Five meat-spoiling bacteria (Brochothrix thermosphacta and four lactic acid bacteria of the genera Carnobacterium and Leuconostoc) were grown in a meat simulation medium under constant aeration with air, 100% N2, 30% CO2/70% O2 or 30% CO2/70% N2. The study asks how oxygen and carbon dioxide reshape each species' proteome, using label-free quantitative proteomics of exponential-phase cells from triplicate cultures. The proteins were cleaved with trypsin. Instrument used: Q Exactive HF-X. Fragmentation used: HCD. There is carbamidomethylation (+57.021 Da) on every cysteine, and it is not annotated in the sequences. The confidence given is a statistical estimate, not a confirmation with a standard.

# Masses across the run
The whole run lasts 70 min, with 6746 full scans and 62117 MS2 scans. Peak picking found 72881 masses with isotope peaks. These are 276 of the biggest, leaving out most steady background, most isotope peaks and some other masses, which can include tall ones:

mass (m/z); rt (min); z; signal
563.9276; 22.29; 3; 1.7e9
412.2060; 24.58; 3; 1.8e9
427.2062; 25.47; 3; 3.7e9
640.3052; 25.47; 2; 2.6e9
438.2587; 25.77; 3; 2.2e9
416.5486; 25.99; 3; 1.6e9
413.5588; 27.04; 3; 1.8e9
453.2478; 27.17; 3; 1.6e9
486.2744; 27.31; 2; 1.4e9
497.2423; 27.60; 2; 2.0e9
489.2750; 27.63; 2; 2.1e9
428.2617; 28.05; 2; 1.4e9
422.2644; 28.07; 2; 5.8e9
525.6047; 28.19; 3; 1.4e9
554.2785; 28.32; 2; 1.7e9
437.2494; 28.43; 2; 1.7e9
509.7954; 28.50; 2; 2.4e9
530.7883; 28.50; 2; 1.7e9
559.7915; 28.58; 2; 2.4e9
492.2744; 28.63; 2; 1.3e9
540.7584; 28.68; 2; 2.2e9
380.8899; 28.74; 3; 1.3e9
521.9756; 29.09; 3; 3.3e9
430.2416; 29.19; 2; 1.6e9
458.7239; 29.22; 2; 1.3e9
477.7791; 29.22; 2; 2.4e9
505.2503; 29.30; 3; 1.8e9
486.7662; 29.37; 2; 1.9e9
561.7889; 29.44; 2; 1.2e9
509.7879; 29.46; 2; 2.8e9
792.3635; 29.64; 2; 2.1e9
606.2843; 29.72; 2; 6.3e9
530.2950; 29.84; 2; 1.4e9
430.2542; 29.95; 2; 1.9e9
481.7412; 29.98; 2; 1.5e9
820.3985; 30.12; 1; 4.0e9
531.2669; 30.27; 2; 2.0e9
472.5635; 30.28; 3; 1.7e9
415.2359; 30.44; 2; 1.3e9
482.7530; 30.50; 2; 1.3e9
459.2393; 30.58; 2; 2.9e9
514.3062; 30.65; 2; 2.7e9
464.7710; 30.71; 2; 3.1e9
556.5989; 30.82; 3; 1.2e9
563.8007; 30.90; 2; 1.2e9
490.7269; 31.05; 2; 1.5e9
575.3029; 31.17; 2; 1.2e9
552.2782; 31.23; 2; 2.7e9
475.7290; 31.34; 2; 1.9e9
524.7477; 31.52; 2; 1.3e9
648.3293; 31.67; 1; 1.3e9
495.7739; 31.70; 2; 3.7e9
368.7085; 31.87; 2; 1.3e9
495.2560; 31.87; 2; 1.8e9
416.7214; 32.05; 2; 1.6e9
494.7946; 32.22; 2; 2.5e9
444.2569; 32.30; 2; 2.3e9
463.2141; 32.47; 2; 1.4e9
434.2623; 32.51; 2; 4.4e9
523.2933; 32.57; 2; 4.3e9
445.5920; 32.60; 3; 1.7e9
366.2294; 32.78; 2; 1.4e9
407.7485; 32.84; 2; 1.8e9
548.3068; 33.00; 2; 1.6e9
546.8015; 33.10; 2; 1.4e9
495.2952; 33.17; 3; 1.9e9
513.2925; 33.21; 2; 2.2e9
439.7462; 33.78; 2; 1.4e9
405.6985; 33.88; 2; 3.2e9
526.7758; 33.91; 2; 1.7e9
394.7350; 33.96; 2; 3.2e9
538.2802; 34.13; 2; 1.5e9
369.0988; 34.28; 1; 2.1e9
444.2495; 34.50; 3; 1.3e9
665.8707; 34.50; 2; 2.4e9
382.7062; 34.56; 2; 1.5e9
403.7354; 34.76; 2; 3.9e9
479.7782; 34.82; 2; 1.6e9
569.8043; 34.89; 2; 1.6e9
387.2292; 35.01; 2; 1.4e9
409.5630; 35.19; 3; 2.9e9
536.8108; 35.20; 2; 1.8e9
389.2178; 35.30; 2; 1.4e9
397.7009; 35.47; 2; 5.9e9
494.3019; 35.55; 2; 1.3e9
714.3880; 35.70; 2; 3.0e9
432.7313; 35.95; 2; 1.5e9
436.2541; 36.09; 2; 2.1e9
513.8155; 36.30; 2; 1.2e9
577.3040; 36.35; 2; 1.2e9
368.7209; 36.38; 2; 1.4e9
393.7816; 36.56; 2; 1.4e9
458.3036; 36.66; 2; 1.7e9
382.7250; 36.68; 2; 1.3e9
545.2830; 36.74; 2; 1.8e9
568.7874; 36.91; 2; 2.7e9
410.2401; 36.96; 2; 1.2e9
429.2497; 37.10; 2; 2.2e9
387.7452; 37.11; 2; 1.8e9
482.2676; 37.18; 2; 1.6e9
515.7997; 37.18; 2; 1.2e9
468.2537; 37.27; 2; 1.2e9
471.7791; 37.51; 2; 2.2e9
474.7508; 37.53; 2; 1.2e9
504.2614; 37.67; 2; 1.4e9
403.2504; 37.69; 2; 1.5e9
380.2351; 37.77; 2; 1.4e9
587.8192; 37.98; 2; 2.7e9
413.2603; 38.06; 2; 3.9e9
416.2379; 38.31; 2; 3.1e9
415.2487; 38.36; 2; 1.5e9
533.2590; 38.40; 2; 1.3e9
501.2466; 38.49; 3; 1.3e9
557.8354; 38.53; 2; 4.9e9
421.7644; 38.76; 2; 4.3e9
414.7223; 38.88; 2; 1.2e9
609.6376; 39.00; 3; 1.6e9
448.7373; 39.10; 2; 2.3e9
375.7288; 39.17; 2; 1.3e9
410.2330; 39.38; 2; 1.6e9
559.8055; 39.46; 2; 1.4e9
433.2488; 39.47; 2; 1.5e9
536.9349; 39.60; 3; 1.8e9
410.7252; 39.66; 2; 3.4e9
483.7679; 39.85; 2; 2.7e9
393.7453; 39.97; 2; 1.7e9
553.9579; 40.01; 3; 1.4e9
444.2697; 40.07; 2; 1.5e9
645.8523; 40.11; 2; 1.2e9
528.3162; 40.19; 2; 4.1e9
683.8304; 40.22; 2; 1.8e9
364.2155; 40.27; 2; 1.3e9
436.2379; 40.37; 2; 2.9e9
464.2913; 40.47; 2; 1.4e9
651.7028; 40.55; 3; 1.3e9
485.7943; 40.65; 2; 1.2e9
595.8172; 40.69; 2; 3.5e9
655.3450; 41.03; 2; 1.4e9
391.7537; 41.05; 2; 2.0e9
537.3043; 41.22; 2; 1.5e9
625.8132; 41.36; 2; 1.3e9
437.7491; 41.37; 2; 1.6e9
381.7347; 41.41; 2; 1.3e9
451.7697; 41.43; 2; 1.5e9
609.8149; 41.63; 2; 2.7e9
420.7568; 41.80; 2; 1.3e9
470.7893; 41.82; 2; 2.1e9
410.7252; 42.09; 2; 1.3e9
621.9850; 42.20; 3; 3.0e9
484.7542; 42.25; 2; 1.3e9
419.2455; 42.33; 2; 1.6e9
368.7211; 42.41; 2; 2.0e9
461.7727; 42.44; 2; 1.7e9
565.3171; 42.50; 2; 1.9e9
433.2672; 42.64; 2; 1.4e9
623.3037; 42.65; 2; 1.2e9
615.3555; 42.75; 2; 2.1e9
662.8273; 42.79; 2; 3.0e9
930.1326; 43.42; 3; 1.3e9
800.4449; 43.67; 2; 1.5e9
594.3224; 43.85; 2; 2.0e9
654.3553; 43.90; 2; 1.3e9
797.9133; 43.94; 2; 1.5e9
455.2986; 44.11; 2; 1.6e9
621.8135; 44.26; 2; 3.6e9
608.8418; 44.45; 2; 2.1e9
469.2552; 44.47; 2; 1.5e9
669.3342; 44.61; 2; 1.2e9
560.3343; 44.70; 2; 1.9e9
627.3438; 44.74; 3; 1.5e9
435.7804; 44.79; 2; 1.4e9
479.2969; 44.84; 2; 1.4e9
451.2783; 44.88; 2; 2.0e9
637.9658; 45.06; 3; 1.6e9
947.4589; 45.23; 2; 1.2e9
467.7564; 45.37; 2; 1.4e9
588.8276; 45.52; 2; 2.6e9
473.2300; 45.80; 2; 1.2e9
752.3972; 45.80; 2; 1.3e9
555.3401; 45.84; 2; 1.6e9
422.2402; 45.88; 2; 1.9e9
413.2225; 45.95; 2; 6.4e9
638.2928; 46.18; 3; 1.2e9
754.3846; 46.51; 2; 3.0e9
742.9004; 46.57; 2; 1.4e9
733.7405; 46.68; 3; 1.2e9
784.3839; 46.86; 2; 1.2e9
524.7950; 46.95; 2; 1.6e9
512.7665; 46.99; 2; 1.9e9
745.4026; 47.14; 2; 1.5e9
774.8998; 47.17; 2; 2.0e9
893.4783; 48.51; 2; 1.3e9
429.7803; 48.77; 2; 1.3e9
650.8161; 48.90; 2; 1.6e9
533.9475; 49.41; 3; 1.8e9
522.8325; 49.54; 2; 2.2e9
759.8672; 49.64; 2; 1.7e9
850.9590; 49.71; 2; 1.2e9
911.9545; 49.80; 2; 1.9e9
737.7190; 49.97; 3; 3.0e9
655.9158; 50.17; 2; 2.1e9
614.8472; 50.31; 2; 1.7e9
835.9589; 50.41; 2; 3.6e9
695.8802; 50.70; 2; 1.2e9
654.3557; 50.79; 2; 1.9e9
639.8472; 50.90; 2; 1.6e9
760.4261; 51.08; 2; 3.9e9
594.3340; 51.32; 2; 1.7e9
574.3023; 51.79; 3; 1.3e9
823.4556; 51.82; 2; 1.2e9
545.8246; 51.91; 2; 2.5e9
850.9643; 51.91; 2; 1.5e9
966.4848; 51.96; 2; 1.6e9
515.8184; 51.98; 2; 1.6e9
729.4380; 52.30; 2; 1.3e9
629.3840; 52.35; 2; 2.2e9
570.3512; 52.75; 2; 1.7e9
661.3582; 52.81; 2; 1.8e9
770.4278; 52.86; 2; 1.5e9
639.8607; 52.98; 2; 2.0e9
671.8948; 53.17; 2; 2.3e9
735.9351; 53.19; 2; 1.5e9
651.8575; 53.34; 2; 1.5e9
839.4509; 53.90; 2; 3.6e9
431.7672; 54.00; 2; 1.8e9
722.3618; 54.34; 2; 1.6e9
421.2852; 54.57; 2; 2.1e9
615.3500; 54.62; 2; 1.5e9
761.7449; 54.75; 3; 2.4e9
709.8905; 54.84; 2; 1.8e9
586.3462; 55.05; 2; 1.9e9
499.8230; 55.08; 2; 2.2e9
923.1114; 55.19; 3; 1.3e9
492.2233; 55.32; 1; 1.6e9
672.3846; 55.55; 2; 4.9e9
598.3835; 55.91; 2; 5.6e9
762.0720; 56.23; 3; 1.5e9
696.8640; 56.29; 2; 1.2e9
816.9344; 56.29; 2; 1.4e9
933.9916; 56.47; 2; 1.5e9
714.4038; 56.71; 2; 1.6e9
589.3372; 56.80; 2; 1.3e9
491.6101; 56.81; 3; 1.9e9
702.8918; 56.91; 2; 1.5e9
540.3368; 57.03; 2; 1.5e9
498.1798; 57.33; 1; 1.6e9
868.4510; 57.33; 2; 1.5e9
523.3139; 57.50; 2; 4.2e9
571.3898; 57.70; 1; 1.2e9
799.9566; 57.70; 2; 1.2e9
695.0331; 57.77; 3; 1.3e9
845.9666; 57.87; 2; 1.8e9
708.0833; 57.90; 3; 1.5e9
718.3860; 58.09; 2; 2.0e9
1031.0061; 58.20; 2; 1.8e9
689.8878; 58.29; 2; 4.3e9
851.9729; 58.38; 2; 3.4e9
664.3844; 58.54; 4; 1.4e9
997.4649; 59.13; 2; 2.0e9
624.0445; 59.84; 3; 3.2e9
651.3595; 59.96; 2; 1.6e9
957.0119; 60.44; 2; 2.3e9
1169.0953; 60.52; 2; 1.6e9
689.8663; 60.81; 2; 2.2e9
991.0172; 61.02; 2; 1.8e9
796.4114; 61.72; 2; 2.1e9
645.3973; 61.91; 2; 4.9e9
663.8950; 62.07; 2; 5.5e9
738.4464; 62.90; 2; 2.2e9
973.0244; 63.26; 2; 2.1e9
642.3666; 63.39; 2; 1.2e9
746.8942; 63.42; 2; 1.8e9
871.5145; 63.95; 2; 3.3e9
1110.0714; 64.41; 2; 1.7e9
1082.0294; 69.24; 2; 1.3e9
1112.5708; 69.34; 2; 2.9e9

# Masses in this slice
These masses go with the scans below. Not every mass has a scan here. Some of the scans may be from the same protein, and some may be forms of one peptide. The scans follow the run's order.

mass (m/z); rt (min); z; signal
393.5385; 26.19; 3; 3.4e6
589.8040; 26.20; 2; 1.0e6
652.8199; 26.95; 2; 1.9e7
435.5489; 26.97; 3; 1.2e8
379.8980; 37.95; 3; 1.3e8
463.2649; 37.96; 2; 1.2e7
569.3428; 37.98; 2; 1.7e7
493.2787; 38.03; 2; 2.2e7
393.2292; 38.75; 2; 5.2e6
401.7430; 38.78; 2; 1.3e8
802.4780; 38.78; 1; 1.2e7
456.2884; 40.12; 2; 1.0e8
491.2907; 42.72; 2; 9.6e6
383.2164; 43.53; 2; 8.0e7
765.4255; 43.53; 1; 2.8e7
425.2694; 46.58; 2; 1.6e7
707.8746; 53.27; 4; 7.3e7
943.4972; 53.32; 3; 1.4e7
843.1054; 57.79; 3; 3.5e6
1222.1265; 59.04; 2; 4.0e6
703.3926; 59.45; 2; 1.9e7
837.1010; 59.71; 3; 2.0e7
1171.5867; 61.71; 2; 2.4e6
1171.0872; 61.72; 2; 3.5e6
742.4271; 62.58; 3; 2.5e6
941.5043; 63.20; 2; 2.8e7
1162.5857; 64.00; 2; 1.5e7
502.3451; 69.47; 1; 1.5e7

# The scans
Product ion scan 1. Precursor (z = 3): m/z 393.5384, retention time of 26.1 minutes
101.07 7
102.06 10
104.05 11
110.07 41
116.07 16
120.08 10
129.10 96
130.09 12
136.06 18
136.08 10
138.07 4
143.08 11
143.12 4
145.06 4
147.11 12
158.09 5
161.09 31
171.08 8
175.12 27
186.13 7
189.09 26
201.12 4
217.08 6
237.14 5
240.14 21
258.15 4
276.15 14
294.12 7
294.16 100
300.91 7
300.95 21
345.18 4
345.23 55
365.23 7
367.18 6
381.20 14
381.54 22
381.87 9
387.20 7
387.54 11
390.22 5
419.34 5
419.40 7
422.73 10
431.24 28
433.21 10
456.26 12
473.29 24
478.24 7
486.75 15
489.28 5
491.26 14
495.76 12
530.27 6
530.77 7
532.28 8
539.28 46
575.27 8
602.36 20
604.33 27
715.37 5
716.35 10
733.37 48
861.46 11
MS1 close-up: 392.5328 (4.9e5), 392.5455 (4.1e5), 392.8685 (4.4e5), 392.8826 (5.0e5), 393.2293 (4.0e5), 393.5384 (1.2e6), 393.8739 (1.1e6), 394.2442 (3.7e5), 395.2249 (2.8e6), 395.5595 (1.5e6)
Assigned peaks: 101.07 is Q immonium, 102.06 is E immonium, 104.05 is M immonium, 158.09 is y1-17, 161.09 is a2, 171.08 is b2-18, 175.12 is y1, 189.09 is b2, 217.08 is int(SE), 240.14 is int(EK-18), 258.15 is int(EK), 294.16 is y5-17^2+, 345.18 is int(SEK), 345.23 is y3, 387.54 is p-18^3+, 422.73 is y7-17^2+, 431.24 is y7^2+, 456.26 is y4-17, 473.29 is y4, 486.75 is y8-18^2+, 495.76 is y8^2+, 530.27 is y9-18^2+, 530.77 is y9-17^2+, 539.28 is y9^2+, 575.27 is b5, 604.33 is y5, 715.37 is y6-18, 716.35 is y6-17, 733.37 is y6, 861.46 is y7
Leading candidate: TSEKEMQGIR 99%
Protein: ABC transporter ATP-binding protein (MX635_07700, A0AAW8RDT0)

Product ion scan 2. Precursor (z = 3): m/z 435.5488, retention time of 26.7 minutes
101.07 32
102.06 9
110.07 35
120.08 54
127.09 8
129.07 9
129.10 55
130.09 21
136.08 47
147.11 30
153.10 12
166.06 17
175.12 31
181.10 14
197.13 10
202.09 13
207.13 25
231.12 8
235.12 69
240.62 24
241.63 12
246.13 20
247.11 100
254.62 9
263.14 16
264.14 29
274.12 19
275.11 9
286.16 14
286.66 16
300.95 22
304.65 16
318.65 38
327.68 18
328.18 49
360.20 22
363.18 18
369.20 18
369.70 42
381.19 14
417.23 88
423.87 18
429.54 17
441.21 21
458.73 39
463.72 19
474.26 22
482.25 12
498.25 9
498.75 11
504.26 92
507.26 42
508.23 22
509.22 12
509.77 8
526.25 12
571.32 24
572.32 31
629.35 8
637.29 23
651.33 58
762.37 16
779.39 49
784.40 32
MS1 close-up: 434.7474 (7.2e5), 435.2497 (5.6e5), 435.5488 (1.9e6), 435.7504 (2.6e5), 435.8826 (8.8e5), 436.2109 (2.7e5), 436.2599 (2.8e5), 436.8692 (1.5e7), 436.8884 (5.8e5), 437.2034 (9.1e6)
Assigned peaks: 101.07 is a1, 110.07 is H immonium, 120.08 is F immonium, 136.08 is Y immonium, 175.12 is y1, 207.13 is int(PH-28), 235.12 is int(PH), 254.62 is b4-18^2+, 264.14 is a2, 274.12 is b2-18, 275.11 is b2-17, 318.65 is b5-18^2+, 360.20 is y3, 363.18 is int(PHQ), 381.19 is y7-18^2+, 417.23 is y4, 429.54 is p-18^3+, 458.73 is y8^2+, 498.25 is y9-18^2+, 498.75 is y9-17^2+, 504.26 is y5, 507.26 is y9^2+, 508.23 is b4-18, 509.22 is b4-17, 526.25 is b4, 637.29 is b5-17, 651.33 is y6, 762.37 is y7-17, 779.39 is y7
Leading candidate: QYPHQFSGGQR 99%
Protein: ABC transporter ATP-binding protein (MX635_07700, A0AAW8RDT0)

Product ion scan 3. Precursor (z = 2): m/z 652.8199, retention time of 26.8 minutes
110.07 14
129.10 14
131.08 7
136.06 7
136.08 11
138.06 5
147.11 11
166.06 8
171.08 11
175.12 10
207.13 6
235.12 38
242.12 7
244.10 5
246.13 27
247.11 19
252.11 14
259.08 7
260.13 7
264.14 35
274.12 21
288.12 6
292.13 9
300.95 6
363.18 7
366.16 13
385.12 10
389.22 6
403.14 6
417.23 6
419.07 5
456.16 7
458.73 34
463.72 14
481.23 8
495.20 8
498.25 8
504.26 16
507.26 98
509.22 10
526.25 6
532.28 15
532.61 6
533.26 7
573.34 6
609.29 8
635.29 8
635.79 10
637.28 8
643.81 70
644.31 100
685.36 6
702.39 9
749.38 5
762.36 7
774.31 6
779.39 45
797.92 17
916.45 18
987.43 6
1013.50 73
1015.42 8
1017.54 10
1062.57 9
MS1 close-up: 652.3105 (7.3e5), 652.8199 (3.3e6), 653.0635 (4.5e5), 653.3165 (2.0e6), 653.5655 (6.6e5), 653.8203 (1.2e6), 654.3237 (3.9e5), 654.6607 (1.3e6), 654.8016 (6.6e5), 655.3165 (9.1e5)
The same neutral mass as scan 2, at another charge and at about the same time. The peaks in common include scan 2's b4, y1, y4, y5, y7, y8^2+ and y9^2+.
Assigned peaks: 110.07 is H immonium, 136.08 is Y immonium, 175.12 is y1, 207.13 is int(PH-28), 235.12 is int(PH), 264.14 is a2, 274.12 is b2-18, 292.13 is b2, 363.18 is int(PHQ), 417.23 is y4, 458.73 is y8^2+, 498.25 is y9-18^2+, 504.26 is y5, 507.26 is y9^2+, 509.22 is b4-17, 526.25 is b4, 637.28 is b5-17, 643.81 is p-18^2+, 644.31 is p-17^2+, 762.36 is y7-17, 779.39 is y7, 916.45 is y8, 1013.50 is y9
Leading candidate: QYPHQFSGGQR 99%
Protein: ABC transporter ATP-binding protein (MX635_07700, A0AAW8RDT0)

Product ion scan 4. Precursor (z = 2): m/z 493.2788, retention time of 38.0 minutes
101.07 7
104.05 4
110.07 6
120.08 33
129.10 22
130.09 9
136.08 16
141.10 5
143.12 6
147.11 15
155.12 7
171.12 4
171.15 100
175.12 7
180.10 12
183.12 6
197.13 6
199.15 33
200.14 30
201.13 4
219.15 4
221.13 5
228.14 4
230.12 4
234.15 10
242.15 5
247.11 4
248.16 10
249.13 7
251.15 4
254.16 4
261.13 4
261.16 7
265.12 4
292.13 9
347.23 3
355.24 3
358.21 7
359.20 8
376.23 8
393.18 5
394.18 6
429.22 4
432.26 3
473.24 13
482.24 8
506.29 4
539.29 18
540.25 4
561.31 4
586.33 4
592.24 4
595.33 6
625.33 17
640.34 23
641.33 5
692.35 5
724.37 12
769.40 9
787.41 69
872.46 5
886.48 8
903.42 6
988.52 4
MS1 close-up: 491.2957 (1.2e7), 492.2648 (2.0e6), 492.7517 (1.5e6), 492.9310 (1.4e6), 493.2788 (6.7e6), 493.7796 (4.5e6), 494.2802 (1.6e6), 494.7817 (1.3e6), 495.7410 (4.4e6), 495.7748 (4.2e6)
Assigned peaks: 101.07 is Q immonium, 120.08 is F immonium, 129.10 is y1-18, 130.09 is y1-17, 136.08 is Y immonium, 147.11 is y1, 171.15 is a2, 199.15 is b2, 221.13 is int(FT-28), 230.12 is int(QT), 247.11 is int(TY-18), 248.16 is y2, 249.13 is int(FT), 265.12 is int(TY), 292.13 is int(YQ), 358.21 is y3-18, 359.20 is y3-17, 376.23 is y3, 393.18 is int(TYQ), 539.29 is y4, 540.25 is int(FTYQ), 640.34 is y5, 769.40 is y6-18, 787.41 is y6, 886.48 is y7
Leading candidate: VVFTYQTK 99%
Protein: Antibiotic biosynthesis monooxygenase (MX635_06040, A0AAW8R9D4)

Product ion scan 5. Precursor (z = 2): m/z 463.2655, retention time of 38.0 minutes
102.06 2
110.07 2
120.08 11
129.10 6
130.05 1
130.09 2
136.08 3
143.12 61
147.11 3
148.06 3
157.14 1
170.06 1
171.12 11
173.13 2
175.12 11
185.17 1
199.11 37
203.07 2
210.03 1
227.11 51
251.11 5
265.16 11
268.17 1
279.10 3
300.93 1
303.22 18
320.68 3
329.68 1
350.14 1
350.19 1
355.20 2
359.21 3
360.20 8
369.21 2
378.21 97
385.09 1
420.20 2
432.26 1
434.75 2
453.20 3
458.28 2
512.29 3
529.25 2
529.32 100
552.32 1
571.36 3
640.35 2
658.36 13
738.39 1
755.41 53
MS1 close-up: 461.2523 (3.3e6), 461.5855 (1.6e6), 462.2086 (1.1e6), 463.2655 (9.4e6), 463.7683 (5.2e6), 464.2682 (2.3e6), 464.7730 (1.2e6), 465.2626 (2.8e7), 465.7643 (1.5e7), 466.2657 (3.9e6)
Assigned peaks: 102.06 is E immonium, 143.12 is a2, 171.12 is b2, 175.12 is y1, 199.11 is int(PE-28), 227.11 is int(PE), 265.16 is y4^2+, 268.17 is b3, 303.22 is y2, 320.68 is y5-18^2+, 329.68 is y5^2+, 355.20 is int(PEK), 369.21 is y6-18^2+, 378.21 is y6^2+, 432.26 is y3, 434.75 is y7^2+, 453.20 is int(PEPE), 512.29 is y4-17, 529.32 is y4, 640.35 is y5-18, 658.36 is y5, 738.39 is y6-17, 755.41 is y6
Leading candidate: GLPEPEKR 99%
Protein: ABC transporter ATP-binding protein (MX635_07700, A0AAW8RDT0)

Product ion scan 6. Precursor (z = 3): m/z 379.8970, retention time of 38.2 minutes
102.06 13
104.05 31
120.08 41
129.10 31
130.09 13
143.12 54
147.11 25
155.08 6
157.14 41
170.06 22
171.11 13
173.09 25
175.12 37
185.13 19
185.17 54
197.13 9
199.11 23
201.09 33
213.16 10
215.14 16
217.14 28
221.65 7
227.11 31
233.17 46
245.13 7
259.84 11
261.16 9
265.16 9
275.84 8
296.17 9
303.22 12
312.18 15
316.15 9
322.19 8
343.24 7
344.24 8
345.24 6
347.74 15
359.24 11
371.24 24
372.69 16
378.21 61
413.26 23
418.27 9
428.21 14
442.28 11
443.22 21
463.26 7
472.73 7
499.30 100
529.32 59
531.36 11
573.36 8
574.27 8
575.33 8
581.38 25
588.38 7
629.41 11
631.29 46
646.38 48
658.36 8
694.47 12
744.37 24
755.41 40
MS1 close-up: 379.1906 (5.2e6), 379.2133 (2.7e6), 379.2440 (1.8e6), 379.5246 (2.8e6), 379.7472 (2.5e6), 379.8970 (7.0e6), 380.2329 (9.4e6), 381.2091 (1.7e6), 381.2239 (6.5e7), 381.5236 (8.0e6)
Against scan 5, this peptide measures about 212.15 Da heavier. The two peak together, so the shorter may have broken off the longer in the ion source. Recurring here: scan 5's y1, y2, y4, y4^2+, y5, y6 and y6^2+.
Assigned peaks: 102.06 is E immonium, 175.12 is y1, 185.17 is a2, 213.16 is b2, 265.16 is y4^2+, 303.22 is y2, 378.21 is y6^2+, 463.26 is y8^2+, 529.32 is y4, 658.36 is y5, 755.41 is y6
Leading candidate: LVGLPEPEKR 99%
Protein: ABC transporter ATP-binding protein (MX635_07700, A0AAW8RDT0)

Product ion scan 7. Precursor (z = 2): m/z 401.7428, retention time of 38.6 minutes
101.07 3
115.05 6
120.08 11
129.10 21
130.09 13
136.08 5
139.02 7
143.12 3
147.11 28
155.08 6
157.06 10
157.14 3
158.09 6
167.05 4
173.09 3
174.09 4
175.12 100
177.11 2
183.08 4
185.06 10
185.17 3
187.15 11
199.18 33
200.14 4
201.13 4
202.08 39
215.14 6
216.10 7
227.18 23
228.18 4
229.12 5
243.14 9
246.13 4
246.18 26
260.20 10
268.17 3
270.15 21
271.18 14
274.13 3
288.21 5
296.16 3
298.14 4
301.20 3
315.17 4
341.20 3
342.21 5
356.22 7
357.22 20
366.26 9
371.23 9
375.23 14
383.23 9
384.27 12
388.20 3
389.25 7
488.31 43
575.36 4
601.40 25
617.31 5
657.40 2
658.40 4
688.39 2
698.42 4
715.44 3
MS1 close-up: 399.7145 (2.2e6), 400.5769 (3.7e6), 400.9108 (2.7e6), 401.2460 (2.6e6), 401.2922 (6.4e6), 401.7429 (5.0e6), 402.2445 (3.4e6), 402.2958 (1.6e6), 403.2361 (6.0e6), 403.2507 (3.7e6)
Assigned peaks: 129.10 is y1-18, 130.09 is y1-17, 147.11 is y1, 174.09 is a2, 185.06 is b2-17, 202.08 is b2, 246.18 is y2, 298.14 is b3-17, 301.20 is y5^2+, 315.17 is b3, 342.21 is int(LEV), 356.22 is int(ILE), 357.22 is y3-18, 375.23 is y3, 488.31 is y4, 601.40 is y5, 698.42 is y6-17, 715.44 is y6
Leading candidate: SNILEVK 95%
Protein: ABC transporter ATP-binding protein (MX635_07700, A0AAW8RDT0)

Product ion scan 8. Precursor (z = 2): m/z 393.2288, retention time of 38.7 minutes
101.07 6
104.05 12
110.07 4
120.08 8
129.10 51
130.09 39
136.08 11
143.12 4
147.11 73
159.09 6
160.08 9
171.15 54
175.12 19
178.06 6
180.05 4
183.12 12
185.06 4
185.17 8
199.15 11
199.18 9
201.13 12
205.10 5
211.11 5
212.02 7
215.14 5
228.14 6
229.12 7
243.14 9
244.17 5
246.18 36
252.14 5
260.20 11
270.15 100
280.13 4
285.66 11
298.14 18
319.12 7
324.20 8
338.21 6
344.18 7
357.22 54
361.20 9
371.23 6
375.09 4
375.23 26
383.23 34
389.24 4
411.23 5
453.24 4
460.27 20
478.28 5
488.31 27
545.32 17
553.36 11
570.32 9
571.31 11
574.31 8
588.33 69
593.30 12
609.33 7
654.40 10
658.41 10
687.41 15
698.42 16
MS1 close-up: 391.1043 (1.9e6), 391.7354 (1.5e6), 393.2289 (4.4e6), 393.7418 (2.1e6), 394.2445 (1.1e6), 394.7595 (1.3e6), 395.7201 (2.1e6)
Relative to scan 7, the neutral mass is about 17.03 Da lighter. The peaks in common include that scan's y1, y2, y3 and y4. Moved by the same mass: that scan's b2 to 185.06, b3 to 298.14, y6 to 698.42.
Assigned peaks: 129.10 is y1-18, 130.09 is y1-17, 147.11 is y1, 185.06 is b2, 246.18 is y2, 270.15 is a3, 280.13 is b3-18, 298.14 is b3, 324.20 is int(N(-17.03)IL), 357.22 is y3-18, 375.23 is y3, 383.23 is a4, 411.23 is b4, 453.24 is int(N(-17.03)ILE), 488.31 is y4, 698.42 is y6
Leading candidate: SN(-17.03)ILEVK 70%
Protein: ABC transporter ATP-binding protein (MX635_07700, A0AAW8RDT0), if the peptide is right

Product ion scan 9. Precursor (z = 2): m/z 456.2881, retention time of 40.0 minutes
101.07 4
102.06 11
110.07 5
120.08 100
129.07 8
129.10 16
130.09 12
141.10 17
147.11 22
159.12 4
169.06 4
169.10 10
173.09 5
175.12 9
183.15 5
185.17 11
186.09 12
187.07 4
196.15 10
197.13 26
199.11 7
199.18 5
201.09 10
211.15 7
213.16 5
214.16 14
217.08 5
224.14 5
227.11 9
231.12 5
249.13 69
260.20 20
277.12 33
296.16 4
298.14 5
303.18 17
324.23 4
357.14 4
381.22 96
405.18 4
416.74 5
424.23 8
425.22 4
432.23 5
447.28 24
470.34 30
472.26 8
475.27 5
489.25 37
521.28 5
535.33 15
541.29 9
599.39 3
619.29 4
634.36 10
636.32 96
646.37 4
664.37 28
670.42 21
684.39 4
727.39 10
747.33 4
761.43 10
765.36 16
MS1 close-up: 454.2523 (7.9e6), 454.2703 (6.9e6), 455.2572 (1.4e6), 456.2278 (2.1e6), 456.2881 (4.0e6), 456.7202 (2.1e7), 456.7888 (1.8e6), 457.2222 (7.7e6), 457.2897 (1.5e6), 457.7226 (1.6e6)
Assigned peaks: 101.07 is a1, 102.06 is E immonium, 129.10 is y1-18, 130.09 is y1-17, 147.11 is y1, 214.16 is a2, 224.14 is b2-18, 260.20 is y2, 296.16 is b3-17, 424.23 is b4-18, 447.28 is p-18^2+, 470.34 is y4, 521.28 is b5-18, 599.39 is y5, 634.36 is b6-18, 670.42 is y6
Leading candidate: QIAEPIIK 99%
Protein: ABC transporter ATP-binding protein (MX635_07700, A0AAW8RDT0)

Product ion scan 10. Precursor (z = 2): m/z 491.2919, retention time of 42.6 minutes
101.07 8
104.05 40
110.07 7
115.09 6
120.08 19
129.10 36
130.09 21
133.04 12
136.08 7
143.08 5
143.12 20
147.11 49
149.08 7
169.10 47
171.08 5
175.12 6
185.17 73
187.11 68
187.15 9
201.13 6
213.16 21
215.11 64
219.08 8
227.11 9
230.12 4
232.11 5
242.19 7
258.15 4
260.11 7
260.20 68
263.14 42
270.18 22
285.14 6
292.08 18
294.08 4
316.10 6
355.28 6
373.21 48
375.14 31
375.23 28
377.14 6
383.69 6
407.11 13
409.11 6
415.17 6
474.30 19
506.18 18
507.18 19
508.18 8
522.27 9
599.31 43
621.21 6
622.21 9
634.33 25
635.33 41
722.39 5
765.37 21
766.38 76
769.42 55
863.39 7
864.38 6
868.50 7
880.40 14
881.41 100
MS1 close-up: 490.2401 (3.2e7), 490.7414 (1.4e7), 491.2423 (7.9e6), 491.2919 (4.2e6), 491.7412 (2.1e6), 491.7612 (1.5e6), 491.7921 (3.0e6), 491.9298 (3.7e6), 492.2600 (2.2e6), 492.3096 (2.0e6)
Against scan 6, this peptide measures about 156.10 Da lighter. Shared peaks include that scan's b2. Moved by the same mass: that scan's y2 to 147.11 (y1 here), y4 to 373.21 (y3 here), y6 to 599.31 (y5 here).
Assigned peaks: 129.10 is y1-18, 130.09 is y1-17, 147.11 is y1, 185.17 is a2, 213.16 is b2, 242.19 is a3, 258.15 is y2-18, 270.18 is b3, 373.21 is y3, 599.31 is y5, 769.42 is y7, 868.50 is y8
Leading candidate: LVGLPEPEK 99%
Protein: ABC transporter ATP-binding protein (MX635_07700, A0AAW8RDT0)
Likely interfering peptide: VDMCVDLK [z=2] - 215.11 is b2, 260.20 is y2, 375.23 is y3, 474.30 is y4, 506.18 is b4, 634.33 is y5, 765.37 is y6, 880.40 is y7

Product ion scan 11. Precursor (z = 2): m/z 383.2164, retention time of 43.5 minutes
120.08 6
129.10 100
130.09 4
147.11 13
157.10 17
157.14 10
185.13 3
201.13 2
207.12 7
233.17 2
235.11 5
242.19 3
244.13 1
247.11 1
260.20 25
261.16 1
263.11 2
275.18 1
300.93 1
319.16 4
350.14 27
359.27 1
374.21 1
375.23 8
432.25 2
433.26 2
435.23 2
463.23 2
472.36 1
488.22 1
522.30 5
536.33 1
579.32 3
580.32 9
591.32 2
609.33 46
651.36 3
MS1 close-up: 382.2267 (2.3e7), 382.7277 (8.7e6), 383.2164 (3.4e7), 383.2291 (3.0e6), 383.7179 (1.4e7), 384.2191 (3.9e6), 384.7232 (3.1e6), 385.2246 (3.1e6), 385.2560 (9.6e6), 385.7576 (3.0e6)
Assigned peaks: 120.08 is F immonium, 129.10 is a2, 130.09 is y1-17, 147.11 is y1, 157.10 is b2, 207.12 is int(SF-28), 235.11 is int(SF), 242.19 is y2-18, 244.13 is b3, 260.20 is y2, 263.11 is int(FD), 350.14 is int(SFD), 374.21 is p-18^2+, 375.23 is y3, 463.23 is int(SFDL), 488.22 is b5-18, 522.30 is y4, 591.32 is y5-18, 609.33 is y5
Leading candidate: GVSFDLK 99%
Protein: ABC transporter ATP-binding protein (MX635_07700, A0AAW8RDT0)

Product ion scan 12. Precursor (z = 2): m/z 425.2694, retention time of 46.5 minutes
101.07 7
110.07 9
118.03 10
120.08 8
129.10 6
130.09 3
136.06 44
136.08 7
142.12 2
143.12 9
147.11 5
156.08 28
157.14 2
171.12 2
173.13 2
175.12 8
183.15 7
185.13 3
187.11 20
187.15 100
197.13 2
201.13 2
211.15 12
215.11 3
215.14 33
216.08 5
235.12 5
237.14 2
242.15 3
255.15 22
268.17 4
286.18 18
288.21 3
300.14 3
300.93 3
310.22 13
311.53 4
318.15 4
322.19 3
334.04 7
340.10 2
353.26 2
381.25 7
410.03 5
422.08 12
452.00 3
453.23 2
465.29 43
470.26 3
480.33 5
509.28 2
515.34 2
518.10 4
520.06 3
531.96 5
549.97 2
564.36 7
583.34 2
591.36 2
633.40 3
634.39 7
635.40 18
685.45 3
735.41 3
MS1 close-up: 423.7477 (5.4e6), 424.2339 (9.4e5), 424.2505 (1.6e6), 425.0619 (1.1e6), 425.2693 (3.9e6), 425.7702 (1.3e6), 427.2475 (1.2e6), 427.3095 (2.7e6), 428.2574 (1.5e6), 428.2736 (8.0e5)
Assigned peaks: nothing assigned
Leading candidate: none found

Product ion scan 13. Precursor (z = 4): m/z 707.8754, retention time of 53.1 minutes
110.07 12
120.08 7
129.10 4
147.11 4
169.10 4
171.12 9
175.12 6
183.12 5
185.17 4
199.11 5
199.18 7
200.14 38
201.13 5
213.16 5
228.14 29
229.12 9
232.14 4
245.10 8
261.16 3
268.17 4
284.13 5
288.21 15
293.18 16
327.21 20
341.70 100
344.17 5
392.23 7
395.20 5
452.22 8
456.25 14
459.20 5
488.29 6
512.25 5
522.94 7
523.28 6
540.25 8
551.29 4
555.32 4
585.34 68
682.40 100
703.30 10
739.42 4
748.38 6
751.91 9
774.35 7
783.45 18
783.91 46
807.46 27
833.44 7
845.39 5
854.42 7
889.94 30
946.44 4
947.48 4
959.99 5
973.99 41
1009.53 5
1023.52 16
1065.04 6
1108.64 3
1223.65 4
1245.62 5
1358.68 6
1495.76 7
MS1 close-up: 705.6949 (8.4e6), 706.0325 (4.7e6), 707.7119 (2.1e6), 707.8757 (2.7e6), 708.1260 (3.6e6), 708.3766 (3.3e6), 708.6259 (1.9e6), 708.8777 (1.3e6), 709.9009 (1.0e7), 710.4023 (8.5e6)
Assigned peaks: 110.07 is H immonium, 169.10 is b2-18, 171.12 is int(AV), 175.12 is y1, 183.12 is int(VT-18), 199.11 is int(TP), 201.13 is int(VT), 268.17 is int(PAV), 284.13 is b3-18, 288.21 is y2, 293.18 is y5^2+, 341.70 is y6^2+, 392.23 is y7^2+, 395.20 is int(PPAE), 452.22 is int(PDAPA), 488.29 is y4, 512.25 is a5, 540.25 is b5, 551.29 is int(PDAPAV), 585.34 is y5, 682.40 is y6, 748.38 is b13^2+, 774.35 is b7, 783.45 is y7, 845.39 is b8, 854.42 is b15^2+, 889.94 is b16^2+, 946.44 is b9, 973.99 is b18^2+, 1023.52 is b19^2+, 1065.04 is b20-18^2+, 1358.68 is b12, 1495.76 is b13
Leading candidate: VSDTHYAATWLLHPDAPAVTPPAEIR 99%
Protein: ABC transporter ATP-binding protein (MX635_07700, A0AAW8RDT0)
Likely interfering peptide: NLVEVPM(+15.99)VDSTIPHEVIGR [z=3] - 228.14 is b2, 232.14 is y2, 327.21 is b3, 456.25 is b4, 555.32 is b5, 807.46 is y7, 1223.65 is y11

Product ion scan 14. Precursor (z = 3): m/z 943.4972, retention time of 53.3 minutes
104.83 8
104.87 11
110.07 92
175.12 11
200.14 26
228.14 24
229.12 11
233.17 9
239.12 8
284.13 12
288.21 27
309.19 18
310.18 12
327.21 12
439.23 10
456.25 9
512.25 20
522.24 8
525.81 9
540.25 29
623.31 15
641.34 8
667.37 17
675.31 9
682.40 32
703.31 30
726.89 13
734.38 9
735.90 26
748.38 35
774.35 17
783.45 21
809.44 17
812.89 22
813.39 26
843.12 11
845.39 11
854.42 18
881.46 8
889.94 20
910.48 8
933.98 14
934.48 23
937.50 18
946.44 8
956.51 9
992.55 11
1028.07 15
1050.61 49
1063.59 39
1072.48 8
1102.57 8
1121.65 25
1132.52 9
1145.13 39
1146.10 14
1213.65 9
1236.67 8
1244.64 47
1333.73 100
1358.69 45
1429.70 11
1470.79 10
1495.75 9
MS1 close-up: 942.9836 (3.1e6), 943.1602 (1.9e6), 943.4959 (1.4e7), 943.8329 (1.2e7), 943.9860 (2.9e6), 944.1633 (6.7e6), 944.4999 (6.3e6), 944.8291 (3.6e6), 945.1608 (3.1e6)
Same neutral mass as scan 13, at another charge and at about the same time. The peaks in common include that scan's b13, b13^2+, b15^2+, b16^2+, y1, y2, y6 and y7.
Assigned peaks: 110.07 is H immonium, 175.12 is y1, 239.12 is int(TH), 284.13 is b3-18, 288.21 is y2, 512.25 is a5, 522.24 is b5-18, 525.81 is y10^2+, 540.25 is b5, 667.37 is y13^2+, 682.40 is y6, 703.31 is b6, 726.89 is y14-18^2+, 735.90 is y14^2+, 748.38 is b13^2+, 774.35 is b7, 783.45 is y7, 843.12 is y23^3+, 845.39 is b8, 854.42 is b15^2+, 881.46 is y24^3+, 889.94 is b16^2+, 937.50 is p-18^3+, 946.44 is b9, 992.55 is y18^2+, 1028.07 is y19^2+, 1050.61 is y10, 1063.59 is y20^2+, 1121.65 is y11, 1132.52 is b10, 1145.13 is y21^2+, 1213.65 is y22^2+, 1236.67 is y12, 1333.73 is y13, 1358.69 is b12, 1470.79 is y14, 1495.75 is b13
Leading candidate: VSDTHYAATWLLHPDAPAVTPPAEIR 99%
Protein: ABC transporter ATP-binding protein (MX635_07700, A0AAW8RDT0)
Likely interfering peptide: QVVEANPANMEEALEIK [z=2] - 228.14 is b2, 327.21 is b3, 456.25 is b4, 641.34 is b6, 1244.64 is y11

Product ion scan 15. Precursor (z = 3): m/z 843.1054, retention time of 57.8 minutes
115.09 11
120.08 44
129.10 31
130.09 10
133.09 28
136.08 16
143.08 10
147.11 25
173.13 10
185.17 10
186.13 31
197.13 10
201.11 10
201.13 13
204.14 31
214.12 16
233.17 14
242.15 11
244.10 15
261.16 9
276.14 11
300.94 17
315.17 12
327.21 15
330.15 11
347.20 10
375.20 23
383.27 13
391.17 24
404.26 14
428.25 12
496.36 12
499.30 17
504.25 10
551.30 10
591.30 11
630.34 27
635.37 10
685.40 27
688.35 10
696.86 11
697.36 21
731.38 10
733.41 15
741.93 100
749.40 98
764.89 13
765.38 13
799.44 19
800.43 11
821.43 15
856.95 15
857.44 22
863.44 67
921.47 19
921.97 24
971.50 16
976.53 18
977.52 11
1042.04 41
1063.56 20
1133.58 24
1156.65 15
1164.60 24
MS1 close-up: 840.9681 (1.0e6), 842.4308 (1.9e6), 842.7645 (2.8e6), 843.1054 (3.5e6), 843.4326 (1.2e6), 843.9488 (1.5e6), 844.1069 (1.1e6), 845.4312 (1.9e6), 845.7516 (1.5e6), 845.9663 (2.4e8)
Assigned peaks: 120.08 is F immonium, 129.10 is y1-18, 130.09 is y1-17, 147.11 is y1, 173.13 is int(SL-28), 186.13 is b2, 201.13 is int(SL), 204.14 is y2, 233.17 is int(IF-28), 244.10 is int(QD), 261.16 is int(IF), 276.14 is int(FQ), 315.17 is b3, 330.15 is int(PMT), 375.20 is y7^2+, 391.17 is int(FQD), 404.26 is y4, 428.25 is b4, 499.30 is b5, 504.25 is int(IFQD), 551.30 is y5, 630.34 is b6, 685.40 is y7-64, 696.86 is y13^2+, 697.36 is y13^2+ isotope, 731.38 is y7-18, 749.40 is y7, 799.44 is y8-64, 863.44 is y8, 976.53 is y9, 1063.56 is y10, 1133.58 is b10, 1164.60 is y11
Leading candidate: GKEIAMIFQDPMTSLNPTM(+15.99)SIGK as its M+2 isotope 99%
Protein: ABC transporter ATP-binding protein (MX635_07700, A0AAW8RDT0)

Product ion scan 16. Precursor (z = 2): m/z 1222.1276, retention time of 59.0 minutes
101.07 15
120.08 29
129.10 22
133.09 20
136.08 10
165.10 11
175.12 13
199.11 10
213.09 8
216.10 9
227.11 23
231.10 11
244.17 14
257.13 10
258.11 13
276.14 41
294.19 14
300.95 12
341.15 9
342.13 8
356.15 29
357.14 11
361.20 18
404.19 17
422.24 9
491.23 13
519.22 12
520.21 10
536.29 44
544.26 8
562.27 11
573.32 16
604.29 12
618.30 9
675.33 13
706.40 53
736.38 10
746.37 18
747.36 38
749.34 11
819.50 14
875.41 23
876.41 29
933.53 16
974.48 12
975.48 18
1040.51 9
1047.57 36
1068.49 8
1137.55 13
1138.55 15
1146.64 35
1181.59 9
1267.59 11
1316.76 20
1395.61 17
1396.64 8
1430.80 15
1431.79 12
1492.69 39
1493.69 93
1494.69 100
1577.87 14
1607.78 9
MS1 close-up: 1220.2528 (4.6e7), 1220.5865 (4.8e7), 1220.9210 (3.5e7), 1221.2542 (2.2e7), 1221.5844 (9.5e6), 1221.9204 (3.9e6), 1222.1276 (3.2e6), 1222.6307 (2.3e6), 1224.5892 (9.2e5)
Assigned peaks: 101.07 is Q immonium, 120.08 is F immonium, 129.10 is y1-18, 276.14 is b2, 294.19 is y2, 404.19 is b3, 422.24 is y3, 491.23 is b4, 536.29 is y4, 544.26 is b5-18, 562.27 is b5, 706.40 is y6, 933.53 is y8, 1047.57 is y9, 1146.64 is y10, 1316.76 is y12, 1430.80 is y13, 1492.69 is b14-17, 1493.69 is b14-17 isotope, 1494.69 is b14-17 2nd isotope, 1577.87 is y14
Leading candidate: FQQSASSEFNGIVNNLGINQFK as its M+1 isotope 99%
Protein: Antibiotic biosynthesis monooxygenase (MX635_06040, A0AAW8R9D4)

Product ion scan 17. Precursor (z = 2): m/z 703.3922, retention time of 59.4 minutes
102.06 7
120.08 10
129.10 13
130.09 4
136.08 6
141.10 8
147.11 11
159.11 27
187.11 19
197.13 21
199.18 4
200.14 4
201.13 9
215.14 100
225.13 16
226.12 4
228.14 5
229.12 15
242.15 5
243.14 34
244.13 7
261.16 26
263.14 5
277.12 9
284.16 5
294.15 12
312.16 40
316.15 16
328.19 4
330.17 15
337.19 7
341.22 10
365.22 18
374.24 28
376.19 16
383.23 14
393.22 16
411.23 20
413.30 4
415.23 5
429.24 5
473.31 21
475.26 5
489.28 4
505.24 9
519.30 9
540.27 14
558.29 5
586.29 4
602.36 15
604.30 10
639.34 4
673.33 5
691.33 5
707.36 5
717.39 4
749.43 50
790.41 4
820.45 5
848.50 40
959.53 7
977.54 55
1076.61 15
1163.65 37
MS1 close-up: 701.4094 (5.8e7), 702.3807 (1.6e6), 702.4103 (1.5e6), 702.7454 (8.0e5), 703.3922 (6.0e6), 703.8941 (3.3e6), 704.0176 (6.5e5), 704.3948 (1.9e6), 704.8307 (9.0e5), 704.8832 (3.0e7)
Assigned peaks: 102.06 is a1, 120.08 is F immonium, 129.10 is y1-18, 130.09 is y1-17, 147.11 is y1, 159.11 is int(SV-28), 187.11 is int(SV), 200.14 is int(LN-28), 201.13 is int(LS), 215.14 is a2, 225.13 is b2-18, 228.14 is int(LN), 229.12 is int(VE), 243.14 is b2, 244.13 is y2-17, 261.16 is y2, 277.12 is int(FE), 312.16 is b3-18, 316.15 is int(SVE), 328.19 is int(VEV), 330.17 is b3, 374.24 is y3, 376.19 is int(EVF), 411.23 is b4-18, 415.23 is int(SVEV), 429.24 is b4, 473.31 is y4, 475.26 is int(VEVF), 489.28 is y8^2+, 505.24 is int(EVFE), 540.27 is b5-18, 558.29 is b5, 602.36 is y5, 639.34 is b6-18, 749.43 is y6, 848.50 is y7, 959.53 is y8-18, 977.54 is y8, 1076.61 is y9, 1163.65 is y10
Leading candidate: ELSVEVFEVLNK 99%
Protein: Antibiotic biosynthesis monooxygenase (MX635_06040, A0AAW8R9D4)

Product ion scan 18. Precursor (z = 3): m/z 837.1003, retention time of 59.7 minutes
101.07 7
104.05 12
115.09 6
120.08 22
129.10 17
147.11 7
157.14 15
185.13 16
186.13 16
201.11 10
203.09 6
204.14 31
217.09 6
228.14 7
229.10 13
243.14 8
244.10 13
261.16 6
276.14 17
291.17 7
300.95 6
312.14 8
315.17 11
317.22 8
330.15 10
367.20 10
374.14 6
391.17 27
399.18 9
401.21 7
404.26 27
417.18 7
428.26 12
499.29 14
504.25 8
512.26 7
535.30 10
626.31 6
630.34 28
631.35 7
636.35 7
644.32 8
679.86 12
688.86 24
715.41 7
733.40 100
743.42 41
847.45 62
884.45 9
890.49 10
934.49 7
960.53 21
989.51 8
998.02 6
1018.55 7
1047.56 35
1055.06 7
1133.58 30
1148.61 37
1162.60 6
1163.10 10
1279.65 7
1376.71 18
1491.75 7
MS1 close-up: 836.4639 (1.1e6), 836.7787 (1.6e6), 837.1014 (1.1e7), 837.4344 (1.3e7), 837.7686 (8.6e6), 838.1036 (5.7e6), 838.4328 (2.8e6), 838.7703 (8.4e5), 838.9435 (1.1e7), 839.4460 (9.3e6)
Assigned peaks: 101.07 is Q immonium, 104.05 is M immonium, 120.08 is F immonium, 129.10 is y1-18, 147.11 is y1, 157.14 is int(IA-28), 185.13 is int(IA), 186.13 is b2, 201.11 is int(PM-28), 203.09 is int(AM), 204.14 is y2, 228.14 is int(LN), 229.10 is int(PM), 243.14 is int(EI), 244.10 is int(QD), 261.16 is int(IF), 276.14 is int(FQ), 312.14 is int(PMT-18), 315.17 is b3, 317.22 is y3, 330.15 is int(PMT), 367.20 is y7^2+, 391.17 is int(FQD), 404.26 is y4, 417.18 is int(PMTS), 428.26 is b4, 499.29 is b5, 504.25 is int(IFQD), 535.30 is y5, 630.34 is b6, 636.35 is y6, 644.32 is int(PMTSLN), 679.86 is y13-18^2+, 688.86 is y13^2+, 733.40 is y7, 743.42 is b7, 847.45 is y8, 890.49 is b8, 960.53 is y9, 1018.55 is b9, 1047.56 is y10, 1133.58 is b10, 1148.61 is y11, 1279.65 is y12, 1376.71 is y13, 1491.75 is y14
Leading candidate: GKEIAMIFQDPMTSLNPTMSIGK 99%
Protein: ABC transporter ATP-binding protein (MX635_07700, A0AAW8RDT0)

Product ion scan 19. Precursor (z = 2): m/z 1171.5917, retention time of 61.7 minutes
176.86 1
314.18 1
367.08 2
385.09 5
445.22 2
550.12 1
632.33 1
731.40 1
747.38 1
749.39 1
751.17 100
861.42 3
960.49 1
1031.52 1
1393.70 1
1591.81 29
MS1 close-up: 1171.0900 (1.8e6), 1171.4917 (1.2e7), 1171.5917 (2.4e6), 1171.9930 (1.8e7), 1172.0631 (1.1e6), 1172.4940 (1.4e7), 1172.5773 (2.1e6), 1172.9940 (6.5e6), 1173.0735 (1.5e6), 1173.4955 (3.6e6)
Assigned peaks: 314.18 is b3, 445.22 is b4, 749.39 is y7
Leading candidate: EIAMIFQDPMTSLNPTM(+15.99)SIGK as its M+2 isotope 45%
Protein: ABC transporter ATP-binding protein (MX635_07700, A0AAW8RDT0), if the peptide is right

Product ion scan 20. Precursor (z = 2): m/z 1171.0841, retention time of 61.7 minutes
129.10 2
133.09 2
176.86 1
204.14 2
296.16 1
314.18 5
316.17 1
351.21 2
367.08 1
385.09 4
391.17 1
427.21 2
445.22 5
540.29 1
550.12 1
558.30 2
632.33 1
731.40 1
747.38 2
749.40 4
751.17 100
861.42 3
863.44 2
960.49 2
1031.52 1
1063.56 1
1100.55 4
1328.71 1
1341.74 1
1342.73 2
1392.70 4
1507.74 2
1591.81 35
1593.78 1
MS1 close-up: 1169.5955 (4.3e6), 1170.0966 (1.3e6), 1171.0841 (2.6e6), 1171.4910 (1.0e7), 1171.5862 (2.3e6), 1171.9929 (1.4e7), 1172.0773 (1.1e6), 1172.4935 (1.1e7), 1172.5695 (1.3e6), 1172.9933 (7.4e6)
Assigned peaks: 129.10 is y1-18, 204.14 is y2, 296.16 is b3-18, 314.18 is b3, 427.21 is b4-18, 445.22 is b4, 540.29 is b5-18, 558.30 is b5, 749.40 is y7, 863.44 is y8, 1063.56 is y10, 1328.71 is y13-64, 1392.70 is y13, 1507.74 is y14
Leading candidate: EIAMIFQDPMTSLNPTM(+15.99)SIGK as its M+1 isotope 85%
Protein: ABC transporter ATP-binding protein (MX635_07700, A0AAW8RDT0)

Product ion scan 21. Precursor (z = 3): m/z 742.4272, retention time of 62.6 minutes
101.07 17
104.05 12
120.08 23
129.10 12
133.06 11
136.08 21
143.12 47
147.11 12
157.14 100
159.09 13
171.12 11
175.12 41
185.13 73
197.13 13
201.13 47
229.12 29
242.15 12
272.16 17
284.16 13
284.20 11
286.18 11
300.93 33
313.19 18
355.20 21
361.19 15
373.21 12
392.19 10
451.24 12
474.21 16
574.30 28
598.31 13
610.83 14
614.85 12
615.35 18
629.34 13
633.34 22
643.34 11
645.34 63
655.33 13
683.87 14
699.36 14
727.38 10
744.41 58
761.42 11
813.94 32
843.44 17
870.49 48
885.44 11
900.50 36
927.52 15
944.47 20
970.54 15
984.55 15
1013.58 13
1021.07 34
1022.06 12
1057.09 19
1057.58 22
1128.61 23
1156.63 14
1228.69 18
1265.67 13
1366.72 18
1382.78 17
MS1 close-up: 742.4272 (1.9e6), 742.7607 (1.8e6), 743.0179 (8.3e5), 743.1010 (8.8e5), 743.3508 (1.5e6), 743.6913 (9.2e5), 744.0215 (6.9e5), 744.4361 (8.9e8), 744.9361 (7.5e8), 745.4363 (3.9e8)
Assigned peaks: 120.08 is F immonium, 143.12 is int(LG-28), 157.14 is a2, 171.12 is int(LG), 175.12 is y1, 185.13 is b2, 201.13 is int(SI), 229.12 is int(DL), 286.18 is b3, 355.20 is b4-18, 361.19 is y3, 373.21 is b4, 574.30 is y5, 633.34 is y12^2+, 645.34 is y6, 683.87 is y13^2+, 727.38 is y7-17, 744.41 is y7, 813.94 is y15^2+, 870.49 is y16^2+, 900.50 is y9, 970.54 is y18^2+, 1013.58 is y10, 1021.07 is y19^2+, 1128.61 is y11, 1265.67 is y12, 1366.72 is y13, 1382.78 is b13
Leading candidate: IATSIIFITHDLGVVANVADR 99%
Protein: ABC transporter ATP-binding protein (MX635_07700, A0AAW8RDT0)

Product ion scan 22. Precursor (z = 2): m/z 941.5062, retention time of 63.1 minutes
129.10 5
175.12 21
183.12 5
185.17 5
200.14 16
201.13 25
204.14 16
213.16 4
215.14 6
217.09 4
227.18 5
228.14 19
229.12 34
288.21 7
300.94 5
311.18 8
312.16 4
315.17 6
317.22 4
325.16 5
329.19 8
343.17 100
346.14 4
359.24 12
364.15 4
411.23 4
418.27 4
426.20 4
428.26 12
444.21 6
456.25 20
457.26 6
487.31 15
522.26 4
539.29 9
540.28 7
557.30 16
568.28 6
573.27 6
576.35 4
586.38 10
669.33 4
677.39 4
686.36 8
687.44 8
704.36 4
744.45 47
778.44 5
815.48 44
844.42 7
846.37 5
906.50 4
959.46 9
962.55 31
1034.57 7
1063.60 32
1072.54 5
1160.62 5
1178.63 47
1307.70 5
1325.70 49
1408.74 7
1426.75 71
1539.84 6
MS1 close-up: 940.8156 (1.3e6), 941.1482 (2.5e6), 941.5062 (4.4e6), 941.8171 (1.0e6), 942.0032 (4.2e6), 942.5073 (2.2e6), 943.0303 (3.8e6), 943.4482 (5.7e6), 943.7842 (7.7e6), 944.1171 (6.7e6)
Assigned peaks: 175.12 is y1, 200.14 is int(LN-28), 201.13 is a2, 215.14 is int(IT), 217.09 is int(DT), 228.14 is int(LN), 229.12 is b2, 288.21 is y2, 311.18 is int(NIT-18), 315.17 is a3, 325.16 is b3-18, 329.19 is int(NIT), 343.17 is b3, 359.24 is y3, 364.15 is int(TFD), 428.26 is a4, 456.25 is b4, 487.31 is y4, 539.29 is b5-18, 540.28 is b5-17, 557.30 is b5, 586.38 is y5, 686.36 is b6-18, 744.45 is y7, 815.48 is y8, 962.55 is y9, 1063.60 is y10, 1160.62 is y11-18, 1178.63 is y11, 1307.70 is y12-18, 1325.70 is y12, 1408.74 is y13-18, 1426.75 is y13, 1539.84 is y14
Leading candidate: DLNITFDTFAGTVQAIR 99%
Protein: ABC transporter ATP-binding protein (MX635_07700, A0AAW8RDT0)

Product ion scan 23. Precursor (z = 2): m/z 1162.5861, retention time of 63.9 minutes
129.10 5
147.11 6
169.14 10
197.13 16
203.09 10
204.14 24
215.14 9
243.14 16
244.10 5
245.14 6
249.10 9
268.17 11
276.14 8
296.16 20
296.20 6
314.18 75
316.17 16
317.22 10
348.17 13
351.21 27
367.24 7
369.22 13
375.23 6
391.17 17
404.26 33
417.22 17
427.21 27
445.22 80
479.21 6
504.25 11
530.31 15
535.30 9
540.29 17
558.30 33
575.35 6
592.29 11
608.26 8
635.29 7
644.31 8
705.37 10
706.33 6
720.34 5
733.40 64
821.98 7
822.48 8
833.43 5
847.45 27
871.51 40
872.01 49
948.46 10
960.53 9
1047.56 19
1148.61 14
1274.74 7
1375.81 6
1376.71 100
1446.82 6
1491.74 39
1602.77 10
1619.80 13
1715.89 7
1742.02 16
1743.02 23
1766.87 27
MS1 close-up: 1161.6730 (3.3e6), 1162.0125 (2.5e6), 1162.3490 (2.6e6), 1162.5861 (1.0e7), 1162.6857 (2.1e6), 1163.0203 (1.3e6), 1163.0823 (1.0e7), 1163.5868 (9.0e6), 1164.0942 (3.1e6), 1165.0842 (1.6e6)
Against scan 18, this peptide measures about 185.12 Da lighter. Recurring here: that scan's y5, y7, y8, y9, y10, y11, y13 and y14. Moved by the same mass: scan 18's b4 to 243.14 (b2 here), b5 to 314.18 (b3 here), b6 to 445.22 (b4 here), b7 to 558.30 (b5 here), b8 to 705.37 (b6 here).
Assigned peaks: 129.10 is y1-18, 147.11 is y1, 203.09 is int(AM), 204.14 is y2, 215.14 is a2, 243.14 is b2, 244.10 is int(QD), 245.14 is int(MI), 276.14 is int(FQ), 296.16 is b3-18, 314.18 is b3, 316.17 is int(IAM), 317.22 is y3, 391.17 is int(FQD), 404.26 is y4, 417.22 is a4, 427.21 is b4-18, 445.22 is b4, 504.25 is int(IFQD), 530.31 is a5, 535.30 is y5, 540.29 is b5-18, 558.30 is b5, 644.31 is int(PMTSLN), 705.37 is b6, 733.40 is y7, 833.43 is b7, 847.45 is y8, 948.46 is b8, 960.53 is y9, 1047.56 is y10, 1148.61 is y11, 1376.71 is y13, 1491.74 is y14, 1602.77 is y15-17, 1619.80 is y15, 1766.87 is y16
Leading candidate: EIAMIFQDPMTSLNPTMSIGK 99%
Protein: ABC transporter ATP-binding protein (MX635_07700, A0AAW8RDT0)

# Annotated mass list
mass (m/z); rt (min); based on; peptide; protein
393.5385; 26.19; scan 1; TSEKEMQGIR; ABC transporter ATP-binding protein (A0AAW8RDT0)
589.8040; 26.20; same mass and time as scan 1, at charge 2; TSEKEMQGIR; ABC transporter ATP-binding protein (A0AAW8RDT0)
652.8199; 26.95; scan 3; QYPHQFSGGQR; ABC transporter ATP-binding protein (A0AAW8RDT0)
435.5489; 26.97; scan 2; QYPHQFSGGQR; ABC transporter ATP-binding protein (A0AAW8RDT0)
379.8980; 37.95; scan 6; LVGLPEPEKR; ABC transporter ATP-binding protein (A0AAW8RDT0)
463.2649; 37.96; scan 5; GLPEPEKR; ABC transporter ATP-binding protein (A0AAW8RDT0)
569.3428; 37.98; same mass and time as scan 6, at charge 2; LVGLPEPEKR; ABC transporter ATP-binding protein (A0AAW8RDT0)
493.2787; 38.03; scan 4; VVFTYQTK; Antibiotic biosynthesis monooxygenase (A0AAW8R9D4)
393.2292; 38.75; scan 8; SN(-17.03)ILEVK (uncertain); ABC transporter ATP-binding protein (A0AAW8RDT0), if the peptide is right
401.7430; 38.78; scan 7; SNILEVK; ABC transporter ATP-binding protein (A0AAW8RDT0)
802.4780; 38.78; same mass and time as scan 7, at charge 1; SNILEVK; ABC transporter ATP-binding protein (A0AAW8RDT0)
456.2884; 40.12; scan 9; QIAEPIIK; ABC transporter ATP-binding protein (A0AAW8RDT0)
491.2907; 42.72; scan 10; LVGLPEPEK; ABC transporter ATP-binding protein (A0AAW8RDT0)
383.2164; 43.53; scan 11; GVSFDLK; ABC transporter ATP-binding protein (A0AAW8RDT0)
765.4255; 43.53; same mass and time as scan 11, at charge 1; GVSFDLK; ABC transporter ATP-binding protein (A0AAW8RDT0)
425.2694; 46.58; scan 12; unlabelled; -
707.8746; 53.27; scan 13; VSDTHYAATWLLHPDAPAVTPPAEIR; ABC transporter ATP-binding protein (A0AAW8RDT0)
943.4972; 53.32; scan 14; VSDTHYAATWLLHPDAPAVTPPAEIR; ABC transporter ATP-binding protein (A0AAW8RDT0)
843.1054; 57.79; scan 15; GKEIAMIFQDPMTSLNPTM(+15.99)SIGK as its M+2 isotope; ABC transporter ATP-binding protein (A0AAW8RDT0)
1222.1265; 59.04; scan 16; FQQSASSEFNGIVNNLGINQFK as its M+1 isotope; Antibiotic biosynthesis monooxygenase (A0AAW8R9D4)
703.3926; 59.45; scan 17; ELSVEVFEVLNK; Antibiotic biosynthesis monooxygenase (A0AAW8R9D4)
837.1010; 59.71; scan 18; GKEIAMIFQDPMTSLNPTMSIGK; ABC transporter ATP-binding protein (A0AAW8RDT0)
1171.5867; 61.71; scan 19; EIAMIFQDPMTSLNPTM(+15.99)SIGK as its M+2 isotope (only a guess); ABC transporter ATP-binding protein (A0AAW8RDT0), if the peptide is right
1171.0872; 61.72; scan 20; EIAMIFQDPMTSLNPTM(+15.99)SIGK as its M+1 isotope; ABC transporter ATP-binding protein (A0AAW8RDT0)
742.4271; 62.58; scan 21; IATSIIFITHDLGVVANVADR; ABC transporter ATP-binding protein (A0AAW8RDT0)
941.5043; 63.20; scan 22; DLNITFDTFAGTVQAIR; ABC transporter ATP-binding protein (A0AAW8RDT0)
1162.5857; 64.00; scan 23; EIAMIFQDPMTSLNPTMSIGK; ABC transporter ATP-binding protein (A0AAW8RDT0)
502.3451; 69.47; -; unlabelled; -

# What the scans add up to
- Scans 1, 2, 3, 5, 6, 7, 9, 10, 11, 13, 14, 15, 18, 20, 21, 22 and 23: 13 peptides of ABC transporter ATP-binding protein (MX635_07700, A0AAW8RDT0). These scans cover residues 2-32, 79-119, 138-147, 150-160, 204-224 and 309-334 of its 375 residues. Scans 8 and 19 may belong here too.
- Scans 4, 16 and 17: 3 peptides of Antibiotic biosynthesis monooxygenase (MX635_06040, A0AAW8R9D4). These scans cover residues 4-11, 22-43 and 90-101 of its 103 residues.